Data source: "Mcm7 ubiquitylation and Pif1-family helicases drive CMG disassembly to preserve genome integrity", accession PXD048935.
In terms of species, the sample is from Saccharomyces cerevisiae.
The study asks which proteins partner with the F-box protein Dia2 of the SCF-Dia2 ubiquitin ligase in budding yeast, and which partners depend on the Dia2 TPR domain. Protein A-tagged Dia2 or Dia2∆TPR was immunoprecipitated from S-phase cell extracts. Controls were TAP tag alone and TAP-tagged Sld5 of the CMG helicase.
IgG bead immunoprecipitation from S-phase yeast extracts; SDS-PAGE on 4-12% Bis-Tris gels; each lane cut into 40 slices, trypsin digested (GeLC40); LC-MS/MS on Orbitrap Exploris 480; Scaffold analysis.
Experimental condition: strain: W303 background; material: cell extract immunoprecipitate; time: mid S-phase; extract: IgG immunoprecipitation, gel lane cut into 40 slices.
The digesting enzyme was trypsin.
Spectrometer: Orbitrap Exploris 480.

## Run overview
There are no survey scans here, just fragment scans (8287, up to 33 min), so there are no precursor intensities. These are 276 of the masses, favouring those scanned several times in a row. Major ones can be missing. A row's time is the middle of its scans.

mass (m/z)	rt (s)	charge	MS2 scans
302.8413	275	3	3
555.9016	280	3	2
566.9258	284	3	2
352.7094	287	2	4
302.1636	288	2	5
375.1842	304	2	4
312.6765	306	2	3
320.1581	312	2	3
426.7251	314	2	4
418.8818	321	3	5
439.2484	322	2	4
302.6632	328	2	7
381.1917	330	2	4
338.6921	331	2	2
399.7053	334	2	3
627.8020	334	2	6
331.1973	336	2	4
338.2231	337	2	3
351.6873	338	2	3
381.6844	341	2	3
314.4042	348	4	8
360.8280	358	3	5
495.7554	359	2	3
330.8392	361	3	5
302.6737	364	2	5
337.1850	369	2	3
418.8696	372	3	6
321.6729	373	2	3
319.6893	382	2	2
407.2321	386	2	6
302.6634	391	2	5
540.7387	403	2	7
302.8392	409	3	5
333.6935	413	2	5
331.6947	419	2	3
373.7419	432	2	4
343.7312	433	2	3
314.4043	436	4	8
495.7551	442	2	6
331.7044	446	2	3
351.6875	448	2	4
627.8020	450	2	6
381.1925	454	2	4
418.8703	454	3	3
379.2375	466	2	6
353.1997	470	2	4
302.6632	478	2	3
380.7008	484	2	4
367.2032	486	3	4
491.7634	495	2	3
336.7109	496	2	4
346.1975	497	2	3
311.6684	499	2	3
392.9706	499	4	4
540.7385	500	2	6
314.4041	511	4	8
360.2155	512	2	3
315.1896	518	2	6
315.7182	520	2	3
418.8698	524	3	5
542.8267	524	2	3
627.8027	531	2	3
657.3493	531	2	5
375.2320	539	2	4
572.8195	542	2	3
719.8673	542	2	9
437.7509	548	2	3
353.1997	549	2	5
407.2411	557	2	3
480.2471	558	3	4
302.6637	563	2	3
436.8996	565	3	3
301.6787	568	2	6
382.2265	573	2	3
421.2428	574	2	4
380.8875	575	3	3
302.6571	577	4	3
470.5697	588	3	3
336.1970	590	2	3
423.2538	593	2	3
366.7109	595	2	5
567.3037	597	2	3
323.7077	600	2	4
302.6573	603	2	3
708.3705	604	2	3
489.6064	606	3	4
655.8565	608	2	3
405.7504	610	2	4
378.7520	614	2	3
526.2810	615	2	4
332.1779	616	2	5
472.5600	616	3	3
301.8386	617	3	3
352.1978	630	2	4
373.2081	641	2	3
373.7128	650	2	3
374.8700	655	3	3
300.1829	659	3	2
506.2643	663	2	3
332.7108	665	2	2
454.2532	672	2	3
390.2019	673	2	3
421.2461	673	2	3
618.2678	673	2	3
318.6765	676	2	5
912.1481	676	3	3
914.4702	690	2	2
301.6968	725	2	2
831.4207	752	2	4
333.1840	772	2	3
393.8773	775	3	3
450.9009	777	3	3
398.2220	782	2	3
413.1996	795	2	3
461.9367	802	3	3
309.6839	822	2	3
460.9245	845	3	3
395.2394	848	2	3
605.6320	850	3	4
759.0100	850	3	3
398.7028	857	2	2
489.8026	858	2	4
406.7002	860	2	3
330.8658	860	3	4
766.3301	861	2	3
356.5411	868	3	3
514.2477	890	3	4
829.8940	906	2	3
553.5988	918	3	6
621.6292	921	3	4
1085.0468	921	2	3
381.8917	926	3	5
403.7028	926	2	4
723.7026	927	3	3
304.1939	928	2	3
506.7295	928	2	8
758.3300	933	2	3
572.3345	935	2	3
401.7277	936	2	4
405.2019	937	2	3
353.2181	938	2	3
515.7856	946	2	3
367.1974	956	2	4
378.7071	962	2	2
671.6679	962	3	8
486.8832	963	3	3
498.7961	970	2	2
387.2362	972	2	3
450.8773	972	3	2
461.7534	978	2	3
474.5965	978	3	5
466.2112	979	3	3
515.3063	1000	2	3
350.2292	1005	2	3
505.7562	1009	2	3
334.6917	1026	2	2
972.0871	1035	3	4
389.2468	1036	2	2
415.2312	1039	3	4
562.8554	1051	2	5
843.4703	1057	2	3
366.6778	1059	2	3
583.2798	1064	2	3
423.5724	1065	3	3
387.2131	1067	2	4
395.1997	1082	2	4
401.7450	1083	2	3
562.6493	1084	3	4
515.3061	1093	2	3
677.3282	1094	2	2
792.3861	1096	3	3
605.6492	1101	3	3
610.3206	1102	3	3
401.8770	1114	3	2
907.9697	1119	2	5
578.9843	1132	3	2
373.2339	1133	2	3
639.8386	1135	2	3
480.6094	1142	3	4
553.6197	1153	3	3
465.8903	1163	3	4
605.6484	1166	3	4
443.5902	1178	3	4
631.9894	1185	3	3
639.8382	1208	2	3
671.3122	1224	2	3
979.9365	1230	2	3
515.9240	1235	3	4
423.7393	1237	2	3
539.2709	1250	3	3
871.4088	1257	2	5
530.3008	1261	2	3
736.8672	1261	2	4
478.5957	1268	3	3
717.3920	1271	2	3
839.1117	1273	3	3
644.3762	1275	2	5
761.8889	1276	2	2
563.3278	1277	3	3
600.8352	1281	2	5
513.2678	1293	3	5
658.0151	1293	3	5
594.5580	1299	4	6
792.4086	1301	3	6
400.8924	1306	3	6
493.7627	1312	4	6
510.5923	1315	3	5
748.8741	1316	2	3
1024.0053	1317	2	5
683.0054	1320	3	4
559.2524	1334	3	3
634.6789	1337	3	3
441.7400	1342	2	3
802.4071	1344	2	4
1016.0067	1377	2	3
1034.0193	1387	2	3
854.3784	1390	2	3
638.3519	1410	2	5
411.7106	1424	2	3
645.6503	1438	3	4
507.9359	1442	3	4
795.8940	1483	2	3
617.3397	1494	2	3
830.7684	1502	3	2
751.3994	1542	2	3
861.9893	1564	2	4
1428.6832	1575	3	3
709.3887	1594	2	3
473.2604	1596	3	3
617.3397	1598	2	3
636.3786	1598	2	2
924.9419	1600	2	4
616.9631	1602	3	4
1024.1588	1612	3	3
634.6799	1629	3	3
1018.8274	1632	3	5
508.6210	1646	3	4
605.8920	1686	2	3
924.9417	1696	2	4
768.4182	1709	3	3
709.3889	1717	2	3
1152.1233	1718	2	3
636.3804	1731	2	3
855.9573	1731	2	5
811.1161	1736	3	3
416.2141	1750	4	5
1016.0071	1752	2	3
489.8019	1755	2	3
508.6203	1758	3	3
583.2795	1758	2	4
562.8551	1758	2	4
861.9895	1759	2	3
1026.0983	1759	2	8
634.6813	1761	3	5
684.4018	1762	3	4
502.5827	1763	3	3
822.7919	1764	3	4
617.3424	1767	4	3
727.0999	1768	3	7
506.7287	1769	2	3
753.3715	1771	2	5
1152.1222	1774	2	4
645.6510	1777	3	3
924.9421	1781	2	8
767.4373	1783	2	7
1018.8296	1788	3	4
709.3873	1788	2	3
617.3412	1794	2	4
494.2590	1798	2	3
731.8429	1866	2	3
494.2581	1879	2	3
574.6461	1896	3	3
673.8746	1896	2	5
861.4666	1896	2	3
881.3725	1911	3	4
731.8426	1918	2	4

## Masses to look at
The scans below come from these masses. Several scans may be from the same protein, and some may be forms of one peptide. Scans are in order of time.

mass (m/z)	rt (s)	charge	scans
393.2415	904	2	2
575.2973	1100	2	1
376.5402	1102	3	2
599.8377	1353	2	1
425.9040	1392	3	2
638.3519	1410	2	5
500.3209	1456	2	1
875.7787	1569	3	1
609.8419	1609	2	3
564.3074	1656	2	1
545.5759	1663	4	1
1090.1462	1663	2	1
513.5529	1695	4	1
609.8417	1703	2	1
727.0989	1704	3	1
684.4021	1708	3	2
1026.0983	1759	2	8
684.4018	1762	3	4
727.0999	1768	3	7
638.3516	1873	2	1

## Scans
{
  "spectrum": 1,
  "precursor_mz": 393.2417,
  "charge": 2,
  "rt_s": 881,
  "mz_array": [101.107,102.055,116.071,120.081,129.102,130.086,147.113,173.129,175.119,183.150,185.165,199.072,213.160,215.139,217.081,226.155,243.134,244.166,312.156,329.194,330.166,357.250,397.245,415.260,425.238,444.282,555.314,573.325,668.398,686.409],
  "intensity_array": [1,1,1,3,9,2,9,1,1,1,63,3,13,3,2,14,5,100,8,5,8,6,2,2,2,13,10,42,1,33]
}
Shortlist:
  VLESLPK 99%
Protein: Protein DIA2 (DIA2, Q08496)
Fragment assignments:
101.107: imm K
102.055: imm E
129.102: y1-18
130.086: y1-17
147.113: y1
185.165: a2
199.072: int ES-18
213.160: b2
215.139: int LE-28
217.081: int ES
226.155: y2-18
243.134: int LE
244.166: y2
312.156: int LES-18
330.166: int LES
357.250: y3
444.282: y4
555.314: y5-18
573.325: y5
668.398: y6-18
686.409: y6

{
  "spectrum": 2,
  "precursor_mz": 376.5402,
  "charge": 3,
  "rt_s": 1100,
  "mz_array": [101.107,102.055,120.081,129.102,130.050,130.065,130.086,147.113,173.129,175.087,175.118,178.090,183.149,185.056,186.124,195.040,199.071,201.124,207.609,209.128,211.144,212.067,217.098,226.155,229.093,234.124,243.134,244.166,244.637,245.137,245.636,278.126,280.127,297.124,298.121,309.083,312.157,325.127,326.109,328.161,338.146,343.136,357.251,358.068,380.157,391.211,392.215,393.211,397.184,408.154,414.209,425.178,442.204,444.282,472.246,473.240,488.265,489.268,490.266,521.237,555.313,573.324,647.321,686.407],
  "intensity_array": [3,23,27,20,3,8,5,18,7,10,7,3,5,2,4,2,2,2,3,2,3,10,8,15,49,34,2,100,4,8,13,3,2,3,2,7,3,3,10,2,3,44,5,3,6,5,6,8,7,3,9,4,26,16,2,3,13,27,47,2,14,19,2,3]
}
Relative to scan 1, the neutral mass is about 342.13 Da heavier. Shared peaks include scan 1's y1, y2, y3, y4, y5 and y6.
Shortlist:
  NNNVLESLPK 99%
Protein: Protein DIA2 (DIA2, Q08496)
Fragment assignments:
101.107: imm K
102.055: imm E
129.102: y1-18
130.086: y1-17
147.113: y1
173.129: int SL-28
183.149: int LP-28
201.124: int SL
211.144: int LP
212.067: b2-17
226.155: y2-18
229.093: b2
243.134: int LE
244.166: y2
325.127: b3-18
326.109: b3-17
328.161: int NNV
343.136: b3
357.251: y3
414.209: a4
425.178: b4-17
442.204: b4
444.282: y4
555.313: y5-18
573.324: y5
686.407: y6

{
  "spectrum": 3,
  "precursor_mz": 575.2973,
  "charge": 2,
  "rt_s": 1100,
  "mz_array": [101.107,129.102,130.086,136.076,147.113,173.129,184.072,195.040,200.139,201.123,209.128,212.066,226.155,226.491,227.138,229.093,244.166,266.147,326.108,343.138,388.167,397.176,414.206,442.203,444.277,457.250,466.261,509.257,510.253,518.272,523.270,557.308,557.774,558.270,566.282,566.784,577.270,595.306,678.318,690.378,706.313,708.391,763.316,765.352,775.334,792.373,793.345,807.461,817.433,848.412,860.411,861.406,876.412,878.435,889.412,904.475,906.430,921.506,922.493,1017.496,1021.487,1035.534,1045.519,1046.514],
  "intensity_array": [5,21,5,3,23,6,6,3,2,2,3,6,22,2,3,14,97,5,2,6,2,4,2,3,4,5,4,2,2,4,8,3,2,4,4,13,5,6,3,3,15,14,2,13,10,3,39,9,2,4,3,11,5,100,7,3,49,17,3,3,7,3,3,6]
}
Compared with scan 2, the neutral mass is about 21.98 Da heavier. Shared peaks include scan 2's b2, b3, b4, y1, y2 and y4. Moved by the same mass: that scan's y5 to 595.306, y6 to 708.391.
Shortlist:
  NNNVLESLPK and a sodium ion in place of a proton (+21.982 Da), position not fixed by the fragments 90%
Protein: Protein DIA2 (DIA2, Q08496)
Fragment assignments:
101.107: imm K
129.102: y1-18
130.086: y1-17
147.113: y1
173.129: int SL-28
201.123: int SL
212.066: b2-17
226.155: y2-18
227.138: y2-17
229.093: b2
244.166: y2
326.108: b3-17
343.138: b3
414.206: a4
442.203: b4
444.277: y4
518.272: y9(2+)
566.784: parent-17(2+)
595.306: y5
678.318: a6
690.378: y6-18
706.313: b6
708.391: y6
765.352: a7
775.334: b7-18
793.345: b7
807.461: y7
878.435: a8
889.412: b8-17
904.475: y8-17
906.430: b8
921.506: y8
1035.534: y9

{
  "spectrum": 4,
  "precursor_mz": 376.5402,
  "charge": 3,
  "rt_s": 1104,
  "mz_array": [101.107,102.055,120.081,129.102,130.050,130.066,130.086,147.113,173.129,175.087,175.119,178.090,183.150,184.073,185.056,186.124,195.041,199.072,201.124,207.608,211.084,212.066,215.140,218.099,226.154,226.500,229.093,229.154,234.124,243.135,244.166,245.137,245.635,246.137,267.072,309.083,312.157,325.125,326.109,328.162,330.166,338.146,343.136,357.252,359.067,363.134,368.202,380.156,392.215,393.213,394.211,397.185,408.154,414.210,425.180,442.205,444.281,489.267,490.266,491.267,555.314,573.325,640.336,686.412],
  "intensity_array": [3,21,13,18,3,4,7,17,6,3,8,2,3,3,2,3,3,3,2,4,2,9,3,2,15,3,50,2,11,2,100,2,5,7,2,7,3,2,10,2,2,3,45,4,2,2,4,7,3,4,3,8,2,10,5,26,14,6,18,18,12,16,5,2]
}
Same precursor as scan 2 and at about the same time. Shared peaks include scan 2's b3, b4, y1, y2, y3, y4, y5 and y6.
Shortlist:
  NNNVLESLPK 99%
Protein: Protein DIA2 (DIA2, Q08496)
Fragment assignments:
101.107: imm K
102.055: imm E
129.102: y1-18
130.086: y1-17
147.113: y1
173.129: int SL-28
201.124: int SL
211.084: b2-18
212.066: b2-17
215.140: int LE-28
226.154: y2-18
229.093: b2
243.135: int LE
244.166: y2
312.157: int LES-18
325.125: b3-18
326.109: b3-17
328.162: int NNV
330.166: int LES
343.136: b3
357.252: y3
414.210: a4
425.180: b4-17
442.205: b4
444.281: y4
555.314: y5-18
573.325: y5
686.412: y6

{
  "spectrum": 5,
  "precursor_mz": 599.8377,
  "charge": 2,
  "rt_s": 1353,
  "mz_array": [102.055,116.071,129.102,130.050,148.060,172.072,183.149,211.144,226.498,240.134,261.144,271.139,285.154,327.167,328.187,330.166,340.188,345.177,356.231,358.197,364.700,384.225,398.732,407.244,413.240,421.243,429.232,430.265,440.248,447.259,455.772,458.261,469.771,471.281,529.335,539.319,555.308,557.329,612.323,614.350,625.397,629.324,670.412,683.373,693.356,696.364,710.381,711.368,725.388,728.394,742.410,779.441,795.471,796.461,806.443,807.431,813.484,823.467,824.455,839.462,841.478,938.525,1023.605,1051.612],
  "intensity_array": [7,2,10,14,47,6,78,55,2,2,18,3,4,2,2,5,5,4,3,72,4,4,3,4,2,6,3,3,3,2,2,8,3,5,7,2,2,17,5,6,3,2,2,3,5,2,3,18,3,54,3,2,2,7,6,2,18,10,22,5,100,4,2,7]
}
Shortlist:
  KTDLVGNLPIE 99%
Protein: Protein DIA2 (DIA2, Q08496)
Fragment assignments:
102.055: imm E
130.050: y1-18
148.060: y1
172.072: int GN
183.149: int LP-28
211.144: int LP
261.144: y2
271.139: int VGN
285.154: int GNL
327.167: b3-18
328.187: int DLV
330.166: int TDL
340.188: y3-18
345.177: b3
358.197: y3
364.700: b7(2+)
384.225: int LVGN
421.243: b8(2+)
429.232: int TDLV
430.265: a4
440.248: b4-18
458.261: b4
469.771: b9(2+)
471.281: y4
529.335: a5
539.319: b5-18
557.329: b5
614.350: b6
710.381: b7-18
711.368: b7-17
728.394: b7
813.484: a8
823.467: b8-18
824.455: b8-17
841.478: b8
938.525: b9
1051.612: b10

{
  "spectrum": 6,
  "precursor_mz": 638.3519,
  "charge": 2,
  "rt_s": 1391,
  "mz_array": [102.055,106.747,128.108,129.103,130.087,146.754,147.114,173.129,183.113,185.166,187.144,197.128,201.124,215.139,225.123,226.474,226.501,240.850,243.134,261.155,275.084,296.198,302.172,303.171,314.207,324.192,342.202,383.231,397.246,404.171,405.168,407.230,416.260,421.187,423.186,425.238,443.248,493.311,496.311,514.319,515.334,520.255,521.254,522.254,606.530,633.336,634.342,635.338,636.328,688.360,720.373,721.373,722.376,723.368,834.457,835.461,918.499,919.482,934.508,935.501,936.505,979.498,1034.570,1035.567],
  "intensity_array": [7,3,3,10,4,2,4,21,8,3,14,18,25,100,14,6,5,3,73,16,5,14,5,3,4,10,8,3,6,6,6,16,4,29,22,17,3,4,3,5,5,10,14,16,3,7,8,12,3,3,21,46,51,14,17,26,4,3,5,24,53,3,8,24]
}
Shortlist:
  ELVTLSLVC[Carbamidomethyl]NK 99%
Protein: Protein DIA2 (DIA2, Q08496)
Fragment assignments:
102.055: a1
129.103: y1-18
130.087: y1-17
147.114: y1
215.139: a2
225.123: b2-18
243.134: b2
261.155: y2
302.172: int TLS
314.207: a3
324.192: b3-18
342.202: b3
421.187: y3
425.238: b4-18
443.248: b4
520.255: y4
633.336: y5
720.373: y6
934.508: y8

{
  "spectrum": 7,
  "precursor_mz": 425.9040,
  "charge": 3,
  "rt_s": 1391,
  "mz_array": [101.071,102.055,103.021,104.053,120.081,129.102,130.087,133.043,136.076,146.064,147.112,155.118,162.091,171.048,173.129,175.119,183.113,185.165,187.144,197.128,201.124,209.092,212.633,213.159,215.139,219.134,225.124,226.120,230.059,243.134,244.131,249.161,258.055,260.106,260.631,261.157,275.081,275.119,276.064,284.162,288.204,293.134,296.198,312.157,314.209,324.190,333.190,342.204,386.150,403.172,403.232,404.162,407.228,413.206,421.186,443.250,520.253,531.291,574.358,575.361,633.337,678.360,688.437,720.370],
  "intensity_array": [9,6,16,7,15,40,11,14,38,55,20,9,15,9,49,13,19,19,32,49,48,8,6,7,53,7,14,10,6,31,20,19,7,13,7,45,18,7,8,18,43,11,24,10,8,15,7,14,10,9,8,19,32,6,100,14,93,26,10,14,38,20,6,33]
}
Same neutral mass as scan 6, in a different charge state and at about the same time. Shared peaks include scan 6's b3, b4, y1, y2, y3, y4, y5 and y6.
Shortlist:
  ELVTLSLVC[Carbamidomethyl]NK 99%
Protein: Protein DIA2 (DIA2, Q08496)
Fragment assignments:
102.055: a1
129.102: y1-18
130.087: y1-17
133.043: imm C(cam)
147.112: y1
215.139: a2
225.124: b2-18
243.134: b2
244.131: y2-17
260.631: y4(2+)
261.157: y2
314.209: a3
324.190: b3-18
342.204: b3
404.162: y3-17
421.186: y3
443.250: b4
520.253: y4
633.337: y5
720.370: y6

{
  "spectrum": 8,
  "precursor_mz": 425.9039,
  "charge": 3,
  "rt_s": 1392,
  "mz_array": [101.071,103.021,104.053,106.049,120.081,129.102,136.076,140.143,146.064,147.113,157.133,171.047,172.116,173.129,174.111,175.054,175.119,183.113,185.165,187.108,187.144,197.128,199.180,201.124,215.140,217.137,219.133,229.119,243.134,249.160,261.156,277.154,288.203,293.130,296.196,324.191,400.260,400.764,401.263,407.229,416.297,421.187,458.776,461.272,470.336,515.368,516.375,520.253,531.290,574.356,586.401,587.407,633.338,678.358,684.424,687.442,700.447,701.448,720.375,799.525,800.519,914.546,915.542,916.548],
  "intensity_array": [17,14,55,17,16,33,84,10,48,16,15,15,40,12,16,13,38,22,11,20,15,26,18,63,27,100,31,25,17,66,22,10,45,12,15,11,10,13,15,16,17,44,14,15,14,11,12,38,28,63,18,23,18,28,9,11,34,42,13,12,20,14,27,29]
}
Same precursor as scan 7 and at about the same time. The peaks in common include that scan's b2, y1, y2, y3, y4, y5 and y6.
Shortlist:
  ELVTLSLVC[Carbamidomethyl]NK 90%
Protein: Protein DIA2 (DIA2, Q08496)
Fragment assignments:
129.102: y1-18
147.113: y1
215.140: a2
243.134: b2
261.156: y2
324.191: b3-18
421.187: y3
520.253: y4
633.338: y5
720.375: y6
Probable co-eluting peptide: MILDVNAVLKR (3+, m/z 424.59): y1 175.119, y3 416.297, y4 515.368, y5 586.401, y6 700.447, y8 914.546

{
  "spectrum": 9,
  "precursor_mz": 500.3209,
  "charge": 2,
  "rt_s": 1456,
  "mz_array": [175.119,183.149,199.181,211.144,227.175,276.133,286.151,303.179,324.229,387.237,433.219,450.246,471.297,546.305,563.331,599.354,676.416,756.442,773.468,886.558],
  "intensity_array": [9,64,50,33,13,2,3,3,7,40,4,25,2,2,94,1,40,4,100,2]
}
Shortlist:
  ILPIIFQR 99%
Protein: Protein DIA2 (DIA2, Q08496)
Fragment assignments:
175.119: y1
183.149: int LP-28
199.181: a2
211.144: int LP
227.175: b2
276.133: int FQ
286.151: y2-17
303.179: y2
324.229: b3
387.237: y6(2+)
433.219: y3-17
450.246: y3
471.297: int PIIF
546.305: y4-17
563.331: y4
599.354: int PIIFQ
676.416: y5
756.442: y6-17
773.468: y6
886.558: y7

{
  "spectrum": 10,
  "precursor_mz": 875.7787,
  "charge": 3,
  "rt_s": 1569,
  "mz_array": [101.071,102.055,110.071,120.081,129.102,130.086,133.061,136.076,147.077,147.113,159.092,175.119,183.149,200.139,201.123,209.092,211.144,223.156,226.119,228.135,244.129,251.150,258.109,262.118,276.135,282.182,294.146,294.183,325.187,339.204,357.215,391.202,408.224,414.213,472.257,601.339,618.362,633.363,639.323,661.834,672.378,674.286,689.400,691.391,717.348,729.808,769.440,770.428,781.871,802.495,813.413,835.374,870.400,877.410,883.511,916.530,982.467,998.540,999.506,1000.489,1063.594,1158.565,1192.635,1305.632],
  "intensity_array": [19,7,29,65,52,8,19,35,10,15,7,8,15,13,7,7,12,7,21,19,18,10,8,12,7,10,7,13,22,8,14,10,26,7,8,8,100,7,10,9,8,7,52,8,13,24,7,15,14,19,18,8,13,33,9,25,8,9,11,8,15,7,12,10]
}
Shortlist:
  DKILYHLDC[Carbamidomethyl]FQEFNLAPINFK 99%
Protein: Protein DIA2 (DIA2, Q08496)
Fragment assignments:
101.071: imm Q
102.055: imm E
110.071: imm H
120.081: imm F
129.102: y1-18
130.086: y1-17
136.076: imm Y
147.113: y1
183.149: int PI-28
200.139: int NL-28
211.144: int PI
223.156: int HL-28
226.119: b2-18
228.135: int NL
244.129: b2
251.150: int HL
258.109: int QE
262.118: int FN
276.135: int FQ
282.182: int LAP
294.183: y2
325.187: int PIN
339.204: b3-18
357.215: b3
391.202: y3-17
408.224: y3
414.213: int LYH
472.257: int PINF
601.339: y5-17
618.362: y5
633.363: b5
672.378: y6-17
689.400: y6
717.348: b11(2+)
770.428: b6
781.871: b12(2+)
802.495: y7
883.511: b7
916.530: y8
998.540: b8
1063.594: y9
1158.565: b9
1192.635: y10
1305.632: b10

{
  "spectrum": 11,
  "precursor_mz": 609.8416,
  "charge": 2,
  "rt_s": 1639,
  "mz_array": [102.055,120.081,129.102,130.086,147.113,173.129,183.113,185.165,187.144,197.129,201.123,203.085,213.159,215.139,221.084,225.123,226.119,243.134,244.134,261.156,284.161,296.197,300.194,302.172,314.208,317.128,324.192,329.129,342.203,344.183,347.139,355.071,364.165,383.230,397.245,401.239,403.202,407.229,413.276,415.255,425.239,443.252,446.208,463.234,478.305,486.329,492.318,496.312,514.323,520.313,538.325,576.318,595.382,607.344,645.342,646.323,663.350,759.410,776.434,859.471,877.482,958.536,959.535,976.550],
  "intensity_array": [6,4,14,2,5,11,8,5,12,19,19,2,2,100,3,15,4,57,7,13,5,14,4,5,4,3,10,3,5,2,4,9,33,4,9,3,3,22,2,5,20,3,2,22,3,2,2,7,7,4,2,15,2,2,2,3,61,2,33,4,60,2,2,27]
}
Against scan 6, this peptide measures about 57.02 Da lighter. The peaks in common include scan 6's b2, b3, b4, y1 and y2. Moved by the same mass: scan 6's y3 to 364.165, y4 to 463.234, y5 to 576.318, y6 to 663.350, y8 to 877.482.
Shortlist:
  ELVTLSLVCNK 99%
Protein: Protein DIA2 (DIA2, Q08496)
Fragment assignments:
102.055: a1
129.102: y1-18
130.086: y1-17
147.113: y1
173.129: int VT-28
183.113: int VT-18
185.165: int LV-28
201.123: int VT
203.085: int VC
213.159: int LV
215.139: a2
225.123: b2-18
243.134: b2
261.156: y2
284.161: int TLS-18
300.194: int SLV
302.172: int TLS
314.208: a3
317.128: int VCN
324.192: b3-18
342.203: b3
347.139: y3-17
364.165: y3
401.239: int VTLS
403.202: int SLVC
413.276: int LSLV
415.255: a4
425.239: b4-18
443.252: b4
446.208: y4-17
463.234: y4
538.325: b5-18
576.318: y5
645.342: y6-18
646.323: y6-17
663.350: y6
759.410: y7-17
776.434: y7
859.471: y8-18
877.482: y8
958.536: b9
976.550: y9

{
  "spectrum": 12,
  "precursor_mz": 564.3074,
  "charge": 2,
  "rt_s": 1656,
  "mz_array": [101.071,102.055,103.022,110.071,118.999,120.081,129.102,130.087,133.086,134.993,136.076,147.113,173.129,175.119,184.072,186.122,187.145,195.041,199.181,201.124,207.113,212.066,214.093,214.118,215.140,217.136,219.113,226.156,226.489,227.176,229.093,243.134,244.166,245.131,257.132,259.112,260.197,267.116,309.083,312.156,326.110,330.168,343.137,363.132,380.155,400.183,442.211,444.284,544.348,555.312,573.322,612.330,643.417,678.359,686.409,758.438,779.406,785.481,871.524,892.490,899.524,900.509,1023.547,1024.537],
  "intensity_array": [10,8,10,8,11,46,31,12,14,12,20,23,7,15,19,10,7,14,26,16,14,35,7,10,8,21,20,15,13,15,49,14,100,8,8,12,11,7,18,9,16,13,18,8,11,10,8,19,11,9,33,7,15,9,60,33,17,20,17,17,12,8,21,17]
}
Same neutral mass as scan 2, at another charge, but 9 min later. The peaks in common include that scan's b2, b3, b4, y1, y2, y4, y5 and y6.
Shortlist:
  NNNVLESLPK 99%
Protein: Protein DIA2 (DIA2, Q08496)
Fragment assignments:
102.055: imm E
129.102: y1-18
130.087: y1-17
147.113: y1
212.066: b2-17
226.156: y2-18
229.093: b2
244.166: y2
312.156: int LES-18
326.110: b3-17
330.168: int LES
343.137: b3
442.211: b4
444.284: y4
555.312: parent-18(2+)
573.322: y5
686.409: y6
785.481: y7
899.524: y8

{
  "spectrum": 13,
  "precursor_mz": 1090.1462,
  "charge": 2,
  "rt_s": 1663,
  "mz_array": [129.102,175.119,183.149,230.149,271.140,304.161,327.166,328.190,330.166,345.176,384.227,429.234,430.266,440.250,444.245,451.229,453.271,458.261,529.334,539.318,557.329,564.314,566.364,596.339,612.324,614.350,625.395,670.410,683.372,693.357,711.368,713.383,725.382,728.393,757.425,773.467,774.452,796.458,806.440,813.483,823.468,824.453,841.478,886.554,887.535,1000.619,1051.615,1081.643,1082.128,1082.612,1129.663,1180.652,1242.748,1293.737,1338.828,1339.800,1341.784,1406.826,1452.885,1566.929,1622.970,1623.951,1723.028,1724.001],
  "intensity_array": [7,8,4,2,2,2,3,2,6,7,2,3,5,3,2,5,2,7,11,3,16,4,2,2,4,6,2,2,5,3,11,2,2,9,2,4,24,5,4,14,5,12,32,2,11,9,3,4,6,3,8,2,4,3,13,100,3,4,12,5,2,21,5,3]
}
Relative to scan 5, this peptide measures about 980.62 Da heavier. Shared peaks include scan 5's b3, b4, b5, b6, b7, b8 and b10.
Shortlist:
  KTDLVGNLPIEILPIIFQR 99%
Protein: Protein DIA2 (DIA2, Q08496)
Fragment assignments:
175.119: y1
230.149: b2
271.140: int VGN
327.166: b3-18
330.166: int TDL
345.176: b3
384.227: int LVGN
429.234: int TDLV
430.266: a4
440.250: b4-18
453.271: int LPIE
458.261: b4
529.334: a5
539.318: b5-18
557.329: b5
596.339: b6-18
614.350: b6
711.368: b7-17
728.393: b7
773.467: y6
813.483: a8
823.468: b8-18
824.453: b8-17
841.478: b8
886.554: y7
1051.615: b10
1180.652: b11
1293.737: b12
1406.826: b13
1622.970: y14

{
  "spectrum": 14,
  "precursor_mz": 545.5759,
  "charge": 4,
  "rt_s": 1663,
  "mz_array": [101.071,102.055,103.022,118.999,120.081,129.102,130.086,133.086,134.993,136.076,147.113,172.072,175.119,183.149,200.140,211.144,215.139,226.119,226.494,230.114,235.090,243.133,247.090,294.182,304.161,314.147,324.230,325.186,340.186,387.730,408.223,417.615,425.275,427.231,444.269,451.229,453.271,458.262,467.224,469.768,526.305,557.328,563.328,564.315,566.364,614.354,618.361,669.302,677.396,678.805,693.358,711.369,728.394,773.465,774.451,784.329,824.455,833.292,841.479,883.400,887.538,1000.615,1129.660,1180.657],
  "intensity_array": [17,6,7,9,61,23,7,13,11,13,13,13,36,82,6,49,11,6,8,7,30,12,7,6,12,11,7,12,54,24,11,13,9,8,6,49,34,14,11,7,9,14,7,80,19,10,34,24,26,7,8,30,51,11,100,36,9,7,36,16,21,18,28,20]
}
The same neutral mass as scan 13, at another charge and at about the same time. Shared peaks include scan 13's b4, b5, b6, b7, b8, b11, y1 and y6.
Shortlist:
  KTDLVGNLPIEILPIIFQR 99%
Protein: Protein DIA2 (DIA2, Q08496)
Fragment assignments:
101.071: imm Q
102.055: imm E
120.081: imm F
175.119: y1
324.230: int LPI
325.186: int NLP
340.186: int PIE
453.271: int LPIE
458.262: b4
469.768: b9(2+)
526.305: b10(2+)
557.328: b5
563.328: y4
614.354: b6
711.369: b7-17
728.394: b7
773.465: y6
824.455: b8-17
841.479: b8
1180.657: b11

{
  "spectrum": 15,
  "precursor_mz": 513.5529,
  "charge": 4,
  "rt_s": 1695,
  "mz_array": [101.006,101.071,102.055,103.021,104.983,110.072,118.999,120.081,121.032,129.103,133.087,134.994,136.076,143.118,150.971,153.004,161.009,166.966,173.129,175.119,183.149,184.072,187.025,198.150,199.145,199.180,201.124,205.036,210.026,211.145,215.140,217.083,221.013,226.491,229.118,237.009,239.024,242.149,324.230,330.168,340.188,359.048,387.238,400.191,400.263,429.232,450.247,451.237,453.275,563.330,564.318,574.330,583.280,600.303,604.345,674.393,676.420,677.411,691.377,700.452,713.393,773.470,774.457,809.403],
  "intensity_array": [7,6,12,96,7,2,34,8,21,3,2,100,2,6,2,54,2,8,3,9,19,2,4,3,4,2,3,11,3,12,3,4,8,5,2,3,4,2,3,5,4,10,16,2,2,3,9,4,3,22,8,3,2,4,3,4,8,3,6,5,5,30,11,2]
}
Compared with scan 14, this peptide measures about 128.09 Da lighter. Recurring here: that scan's y1, y4 and y6. Moved by the same mass: that scan's b4 to 330.168 (b3 here), b5 to 429.232 (b4 here), b7 to 600.303 (b6 here), b8 to 713.393 (b7 here).
Shortlist:
  TDLVGNLPIEILPIIFQR 99%
Protein: Protein DIA2 (DIA2, Q08496)
Fragment assignments:
101.071: imm Q
102.055: imm E
120.081: imm F
175.119: y1
217.083: b2
324.230: int LPI
330.168: b3
340.188: int PIE
387.238: y6(2+)
429.232: b4
450.247: y3
453.275: int LPIE
563.330: y4
583.280: b6-17
600.303: b6
676.420: y5
713.393: b7
773.470: y6
774.457: y13-18(2+)

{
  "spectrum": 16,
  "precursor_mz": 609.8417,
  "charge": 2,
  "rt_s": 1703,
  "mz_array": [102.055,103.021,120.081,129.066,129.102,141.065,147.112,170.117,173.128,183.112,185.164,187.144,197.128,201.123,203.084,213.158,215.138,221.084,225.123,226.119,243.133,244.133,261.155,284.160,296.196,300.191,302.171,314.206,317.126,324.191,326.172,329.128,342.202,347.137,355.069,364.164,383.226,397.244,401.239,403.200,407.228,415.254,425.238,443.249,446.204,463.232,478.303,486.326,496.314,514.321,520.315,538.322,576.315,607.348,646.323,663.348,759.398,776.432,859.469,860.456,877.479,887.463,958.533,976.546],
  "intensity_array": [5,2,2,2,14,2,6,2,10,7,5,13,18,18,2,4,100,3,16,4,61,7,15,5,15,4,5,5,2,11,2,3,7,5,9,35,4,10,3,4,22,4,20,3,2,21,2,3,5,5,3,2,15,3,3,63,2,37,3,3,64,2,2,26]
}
Same precursor as scan 11. Recurring here: that scan's y2, y3, y4, y5, y6, y7, y8 and y9.
Shortlist:
  ELVTLSLVCNK 99%
Protein: Protein DIA2 (DIA2, Q08496)
Fragment assignments:
102.055: a1
129.102: y1-18
147.112: y1
173.128: int VT-28
183.112: int VT-18
185.164: int LV-28
201.123: int VT
203.084: int VC
213.158: int LV
215.138: a2
225.123: b2-18
243.133: b2
261.155: y2
284.160: int TLS-18
300.191: int SLV
302.171: int TLS
314.206: a3
317.126: int VCN
324.191: b3-18
342.202: b3
347.137: y3-17
364.164: y3
401.239: int VTLS
403.200: int SLVC
415.254: a4
425.238: b4-18
443.249: b4
446.204: y4-17
463.232: y4
538.322: b5-18
576.315: y5
646.323: y6-17
663.348: y6
759.398: y7-17
776.432: y7
859.469: y8-18
860.456: y8-17
877.479: y8
958.533: b9
976.546: y9

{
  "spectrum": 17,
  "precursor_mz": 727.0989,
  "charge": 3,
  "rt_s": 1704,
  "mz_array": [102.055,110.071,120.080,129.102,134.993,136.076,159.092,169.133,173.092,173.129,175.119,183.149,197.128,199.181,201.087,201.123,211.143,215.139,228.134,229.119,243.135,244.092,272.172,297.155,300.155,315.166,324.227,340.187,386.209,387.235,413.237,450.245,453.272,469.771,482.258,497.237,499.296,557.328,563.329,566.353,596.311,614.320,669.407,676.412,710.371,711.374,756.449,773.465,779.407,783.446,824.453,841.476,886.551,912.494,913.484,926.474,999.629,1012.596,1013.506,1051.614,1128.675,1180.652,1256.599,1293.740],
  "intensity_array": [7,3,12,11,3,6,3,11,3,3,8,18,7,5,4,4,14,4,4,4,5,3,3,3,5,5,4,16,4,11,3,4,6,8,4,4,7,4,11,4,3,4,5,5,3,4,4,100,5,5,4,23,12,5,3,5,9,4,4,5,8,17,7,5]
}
The same neutral mass as scan 14, in a different charge state. Recurring here: that scan's b5, b8, b9(2+), b11, y1, y4 and y6.
Shortlist:
  KTDLVGNLPIEILPIIFQR 99%
Protein: Protein DIA2 (DIA2, Q08496)
Fragment assignments:
102.055: imm E
120.080: imm F
173.092: b3(2+)
175.119: y1
183.149: int LP-28
201.123: int DL-28
211.143: int LP
215.139: int IE-28
228.134: int NL
229.119: int DL
243.135: int IE
324.227: int LPI
340.187: int PIE
387.235: y6(2+)
450.245: y3
453.272: int LPIE
469.771: b9(2+)
557.328: b5
563.329: y4
566.353: int PIEIL
676.412: y5
773.465: y6
824.453: b8-17
841.476: b8
886.551: y7
999.629: y8
1051.614: b10
1128.675: y9
1180.652: b11
1293.740: b12

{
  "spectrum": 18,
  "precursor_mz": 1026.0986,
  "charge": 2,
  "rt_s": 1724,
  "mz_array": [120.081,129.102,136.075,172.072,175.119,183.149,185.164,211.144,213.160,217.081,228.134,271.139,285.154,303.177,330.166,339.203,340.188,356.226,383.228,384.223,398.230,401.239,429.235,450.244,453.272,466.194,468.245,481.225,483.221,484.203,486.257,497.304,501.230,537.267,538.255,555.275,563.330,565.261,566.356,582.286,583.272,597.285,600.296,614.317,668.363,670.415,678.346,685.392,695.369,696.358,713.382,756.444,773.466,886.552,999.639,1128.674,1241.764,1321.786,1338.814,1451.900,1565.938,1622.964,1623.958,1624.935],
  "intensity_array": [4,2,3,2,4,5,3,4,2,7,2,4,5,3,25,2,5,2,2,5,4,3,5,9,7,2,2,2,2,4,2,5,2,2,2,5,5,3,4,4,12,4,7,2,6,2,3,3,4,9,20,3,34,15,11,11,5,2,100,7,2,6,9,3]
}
The same neutral mass as scan 15, at another charge and at about the same time. The peaks in common include that scan's b3, b4, b6, b7, y1, y3, y4 and y6.
Shortlist:
  TDLVGNLPIEILPIIFQR 99%
Protein: Protein DIA2 (DIA2, Q08496)
Fragment assignments:
120.081: imm F
172.072: int GN
175.119: y1
183.149: int LP-28
185.164: int LV-28
211.144: int LP
213.160: int LV
217.081: b2
228.134: int NL
271.139: int VGN
285.154: int GNL
303.177: y2
330.166: b3
340.188: int PIE
384.223: int LVGN
401.239: a4
429.235: b4
450.244: y3
453.272: int LPIE
468.245: b5-18
486.257: b5
563.330: y4
566.356: int PIEIL
582.286: b6-18
583.272: b6-17
600.296: b6
685.392: a7
695.369: b7-18
696.358: b7-17
713.382: b7
756.444: y6-17
773.466: y6
886.552: y7
999.639: y8
1128.674: y9
1241.764: y10
1321.786: y11-17
1338.814: y11
1451.900: y12
1565.938: y13
1622.964: y14
1623.958: y14 iso1

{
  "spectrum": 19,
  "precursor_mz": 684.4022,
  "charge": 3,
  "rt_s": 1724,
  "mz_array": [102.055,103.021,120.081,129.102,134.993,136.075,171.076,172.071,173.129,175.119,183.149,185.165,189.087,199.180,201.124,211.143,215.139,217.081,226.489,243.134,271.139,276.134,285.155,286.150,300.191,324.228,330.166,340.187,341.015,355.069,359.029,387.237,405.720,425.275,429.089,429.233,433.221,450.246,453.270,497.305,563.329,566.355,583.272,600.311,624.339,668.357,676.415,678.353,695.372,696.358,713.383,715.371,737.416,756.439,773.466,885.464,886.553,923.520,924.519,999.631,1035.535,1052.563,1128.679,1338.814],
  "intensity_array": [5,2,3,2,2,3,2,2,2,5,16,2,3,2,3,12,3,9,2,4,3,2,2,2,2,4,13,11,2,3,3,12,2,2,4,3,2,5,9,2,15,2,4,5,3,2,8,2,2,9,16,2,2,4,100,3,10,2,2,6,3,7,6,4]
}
Same neutral mass as scan 18, at another charge and at about the same time. Recurring here: scan 18's y1, y3, y4, y6, y7, y8, y9 and y11.
Shortlist:
  TDLVGNLPIEILPIIFQR 99%
Protein: Protein DIA2 (DIA2, Q08496)
Fragment assignments:
102.055: imm E
120.081: imm F
172.071: int GN
175.119: y1
183.149: int LP-28
189.087: a2
211.143: int LP
215.139: int IE-28
217.081: b2
243.134: int IE
271.139: int VGN
276.134: int FQ
285.155: int GNL
286.150: y2-17
324.228: int LPI
330.166: b3
340.187: int PIE
387.237: y6(2+)
429.233: b4
433.221: y3-17
450.246: y3
453.270: int LPIE
563.329: y4
566.355: int PIEIL
583.272: b6-17
676.415: y5
695.372: b7-18
696.358: b7-17
713.383: b7
756.439: y6-17
773.466: y6
886.553: y7
923.520: b9
924.519: b9 iso1
999.631: y8
1035.535: b10-17
1052.563: b10
1128.679: y9
1338.814: y11

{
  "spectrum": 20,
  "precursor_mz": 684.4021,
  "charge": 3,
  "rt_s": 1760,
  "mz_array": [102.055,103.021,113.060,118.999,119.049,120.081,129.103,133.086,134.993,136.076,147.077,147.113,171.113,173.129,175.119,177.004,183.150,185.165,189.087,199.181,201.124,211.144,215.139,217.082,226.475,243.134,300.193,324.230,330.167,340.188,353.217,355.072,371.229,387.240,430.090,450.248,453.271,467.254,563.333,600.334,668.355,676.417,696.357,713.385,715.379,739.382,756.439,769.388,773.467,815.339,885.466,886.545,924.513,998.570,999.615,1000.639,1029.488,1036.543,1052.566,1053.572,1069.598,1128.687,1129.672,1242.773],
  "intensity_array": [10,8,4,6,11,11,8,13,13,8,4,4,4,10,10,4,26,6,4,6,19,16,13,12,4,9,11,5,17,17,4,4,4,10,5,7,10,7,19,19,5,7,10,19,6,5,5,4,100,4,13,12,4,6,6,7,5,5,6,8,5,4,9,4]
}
The same precursor as scan 19. Shared peaks include scan 19's y1, y3, y4, y5, y6, y6(2+), y7 and y9.
Shortlist:
  TDLVGNLPIEILPIIFQR 99%
Protein: Protein DIA2 (DIA2, Q08496)
Fragment assignments:
102.055: imm E
120.081: imm F
175.119: y1
183.150: int LP-28
189.087: a2
211.144: int LP
215.139: int IE-28
217.082: b2
243.134: int IE
324.230: int LPI
330.167: b3
340.188: int PIE
387.240: y6(2+)
450.248: y3
453.271: int LPIE
563.333: y4
676.417: y5
696.357: b7-17
713.385: b7
756.439: y6-17
773.467: y6
886.545: y7
1052.566: b10
1128.687: y9

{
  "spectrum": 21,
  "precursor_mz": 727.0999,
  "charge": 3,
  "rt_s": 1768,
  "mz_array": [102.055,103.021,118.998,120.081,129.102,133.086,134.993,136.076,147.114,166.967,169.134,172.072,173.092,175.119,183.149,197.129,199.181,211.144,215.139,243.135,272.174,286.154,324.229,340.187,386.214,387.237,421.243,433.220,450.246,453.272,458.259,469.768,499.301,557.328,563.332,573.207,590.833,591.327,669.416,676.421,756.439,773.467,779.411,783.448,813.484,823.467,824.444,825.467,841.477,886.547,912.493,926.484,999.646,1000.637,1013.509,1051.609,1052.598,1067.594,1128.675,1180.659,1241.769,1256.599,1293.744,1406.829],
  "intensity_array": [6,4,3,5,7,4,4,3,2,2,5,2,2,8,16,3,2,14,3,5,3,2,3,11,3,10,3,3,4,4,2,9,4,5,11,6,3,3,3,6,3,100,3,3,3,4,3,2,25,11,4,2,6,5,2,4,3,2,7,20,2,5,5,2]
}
Same neutral mass as scan 13, in a different charge state, but 2 min later. Shared peaks include that scan's b8, b10, b11, b12, b13, y1, y6 and y7.
Shortlist:
  KTDLVGNLPIEILPIIFQR 99%
Protein: Protein DIA2 (DIA2, Q08496)
Fragment assignments:
102.055: imm E
120.081: imm F
172.072: int GN
173.092: b3(2+)
175.119: y1
183.149: int LP-28
211.144: int LP
215.139: int IE-28
243.135: int IE
286.154: y2-17
324.229: int LPI
340.187: int PIE
387.237: y6(2+)
421.243: b8(2+)
433.220: y3-17
450.246: y3
453.272: int LPIE
458.259: b4
469.768: b9(2+)
557.328: b5
563.332: y4
590.833: b11(2+)
676.421: y5
756.439: y6-17
773.467: y6
813.484: a8
823.467: b8-18
824.444: b8-17
841.477: b8
886.547: y7
999.646: y8
1051.609: b10
1128.675: y9
1180.659: b11
1241.769: y10
1293.744: b12
1406.829: b13

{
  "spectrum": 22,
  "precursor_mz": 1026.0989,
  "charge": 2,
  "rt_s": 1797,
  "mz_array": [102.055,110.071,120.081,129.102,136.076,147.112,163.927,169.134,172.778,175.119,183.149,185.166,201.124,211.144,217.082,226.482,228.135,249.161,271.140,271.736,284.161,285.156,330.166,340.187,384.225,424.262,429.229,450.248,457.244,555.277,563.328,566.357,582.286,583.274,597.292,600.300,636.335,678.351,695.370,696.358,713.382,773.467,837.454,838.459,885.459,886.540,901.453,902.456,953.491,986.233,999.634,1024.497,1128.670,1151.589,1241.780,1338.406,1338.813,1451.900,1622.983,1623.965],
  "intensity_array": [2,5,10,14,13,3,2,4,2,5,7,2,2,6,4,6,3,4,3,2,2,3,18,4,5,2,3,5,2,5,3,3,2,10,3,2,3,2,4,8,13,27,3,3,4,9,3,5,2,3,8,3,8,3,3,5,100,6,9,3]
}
Same precursor as scan 18. Recurring here: that scan's y4, y6, y7, y8, y9, y11, y12 and y14.
Shortlist:
  TDLVGNLPIEILPIIFQR 99%
Protein: Protein DIA2 (DIA2, Q08496)
Fragment assignments:
102.055: imm E
120.081: imm F
175.119: y1
183.149: int LP-28
211.144: int LP
217.082: b2
228.135: int NL
271.140: int VGN
285.156: int GNL
330.166: b3
340.187: int PIE
384.225: int LVGN
429.229: b4
450.248: y3
563.328: y4
566.357: int PIEIL
582.286: b6-18
583.274: b6-17
600.300: b6
695.370: b7-18
696.358: b7-17
713.382: b7
773.467: y6
886.540: y7
999.634: y8
1128.670: y9
1338.813: y11
1451.900: y12
1622.983: y14

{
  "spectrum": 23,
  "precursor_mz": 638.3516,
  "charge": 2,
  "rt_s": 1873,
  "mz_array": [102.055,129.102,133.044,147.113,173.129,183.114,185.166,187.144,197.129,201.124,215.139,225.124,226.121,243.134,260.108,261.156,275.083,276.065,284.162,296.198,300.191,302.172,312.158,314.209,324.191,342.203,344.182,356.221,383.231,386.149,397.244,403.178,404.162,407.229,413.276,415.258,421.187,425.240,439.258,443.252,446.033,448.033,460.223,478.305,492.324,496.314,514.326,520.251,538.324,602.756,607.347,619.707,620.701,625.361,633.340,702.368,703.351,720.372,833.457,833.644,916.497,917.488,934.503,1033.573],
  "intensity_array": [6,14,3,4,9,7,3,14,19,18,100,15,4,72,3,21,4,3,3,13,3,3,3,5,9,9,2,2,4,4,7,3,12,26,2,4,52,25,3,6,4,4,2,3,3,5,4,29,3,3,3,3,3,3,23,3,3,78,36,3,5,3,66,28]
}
The same precursor as scan 6, but 8 min later. Recurring here: scan 6's b4, y1, y2, y3, y4, y5, y6 and y8.
Shortlist:
  ELVTLSLVC[Carbamidomethyl]NK 99%
Protein: Protein DIA2 (DIA2, Q08496)
Fragment assignments:
102.055: a1
129.102: y1-18
133.044: imm C(cam)
147.113: y1
173.129: int VT-28
183.114: int VT-18
201.124: int VT
215.139: a2
225.124: b2-18
243.134: b2
260.108: int VC[Carbamidomethyl]
261.156: y2
275.083: int C[Carbamidomethyl]N
284.162: int TLS-18
300.191: int SLV
302.172: int TLS
314.209: a3
324.191: b3-18
342.203: b3
403.178: y3-18
404.162: y3-17
413.276: int LSLV
415.258: a4
421.187: y3
425.240: b4-18
443.252: b4
460.223: int SLVC[Carbamidomethyl]
520.251: y4
538.324: b5-18
625.361: b6-18
633.340: y5
702.368: y6-18
703.351: y6-17
720.372: y6
833.457: y7
916.497: y8-18
934.503: y8
1033.573: y9

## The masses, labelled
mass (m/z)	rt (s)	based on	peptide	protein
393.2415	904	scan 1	VLESLPK	DIA2
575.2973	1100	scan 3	NNNVLESLPK plus a sodium ion in place of a proton (+21.982 Da), site not determined	DIA2
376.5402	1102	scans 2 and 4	NNNVLESLPK	DIA2
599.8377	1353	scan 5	KTDLVGNLPIE	DIA2
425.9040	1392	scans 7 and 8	ELVTLSLVC[Carbamidomethyl]NK	DIA2
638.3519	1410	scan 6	ELVTLSLVC[Carbamidomethyl]NK	DIA2
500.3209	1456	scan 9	ILPIIFQR	DIA2
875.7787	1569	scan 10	DKILYHLDC[Carbamidomethyl]FQEFNLAPINFK	DIA2
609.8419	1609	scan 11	ELVTLSLVCNK	DIA2
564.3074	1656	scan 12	NNNVLESLPK	DIA2
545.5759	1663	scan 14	KTDLVGNLPIEILPIIFQR	DIA2
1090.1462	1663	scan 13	KTDLVGNLPIEILPIIFQR	DIA2
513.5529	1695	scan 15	TDLVGNLPIEILPIIFQR	DIA2
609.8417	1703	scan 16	ELVTLSLVCNK	DIA2
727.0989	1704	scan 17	KTDLVGNLPIEILPIIFQR	DIA2
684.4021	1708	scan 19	TDLVGNLPIEILPIIFQR	DIA2
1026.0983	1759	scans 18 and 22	TDLVGNLPIEILPIIFQR	DIA2
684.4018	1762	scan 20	TDLVGNLPIEILPIIFQR	DIA2
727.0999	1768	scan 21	KTDLVGNLPIEILPIIFQR	DIA2
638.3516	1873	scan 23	ELVTLSLVC[Carbamidomethyl]NK	DIA2

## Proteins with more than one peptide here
- Scans 1, 2, 3, 4, 5, 6, 7, 8, 9, 10, 11, 12, 13, 14, 15, 16, 17, 18, 19, 20, 21, 22 and 23: 8 peptides of Protein DIA2 (DIA2, Q08496). These scans cover residues 185-194, 203-221, 226-236 and 239-259 of its 732 residues.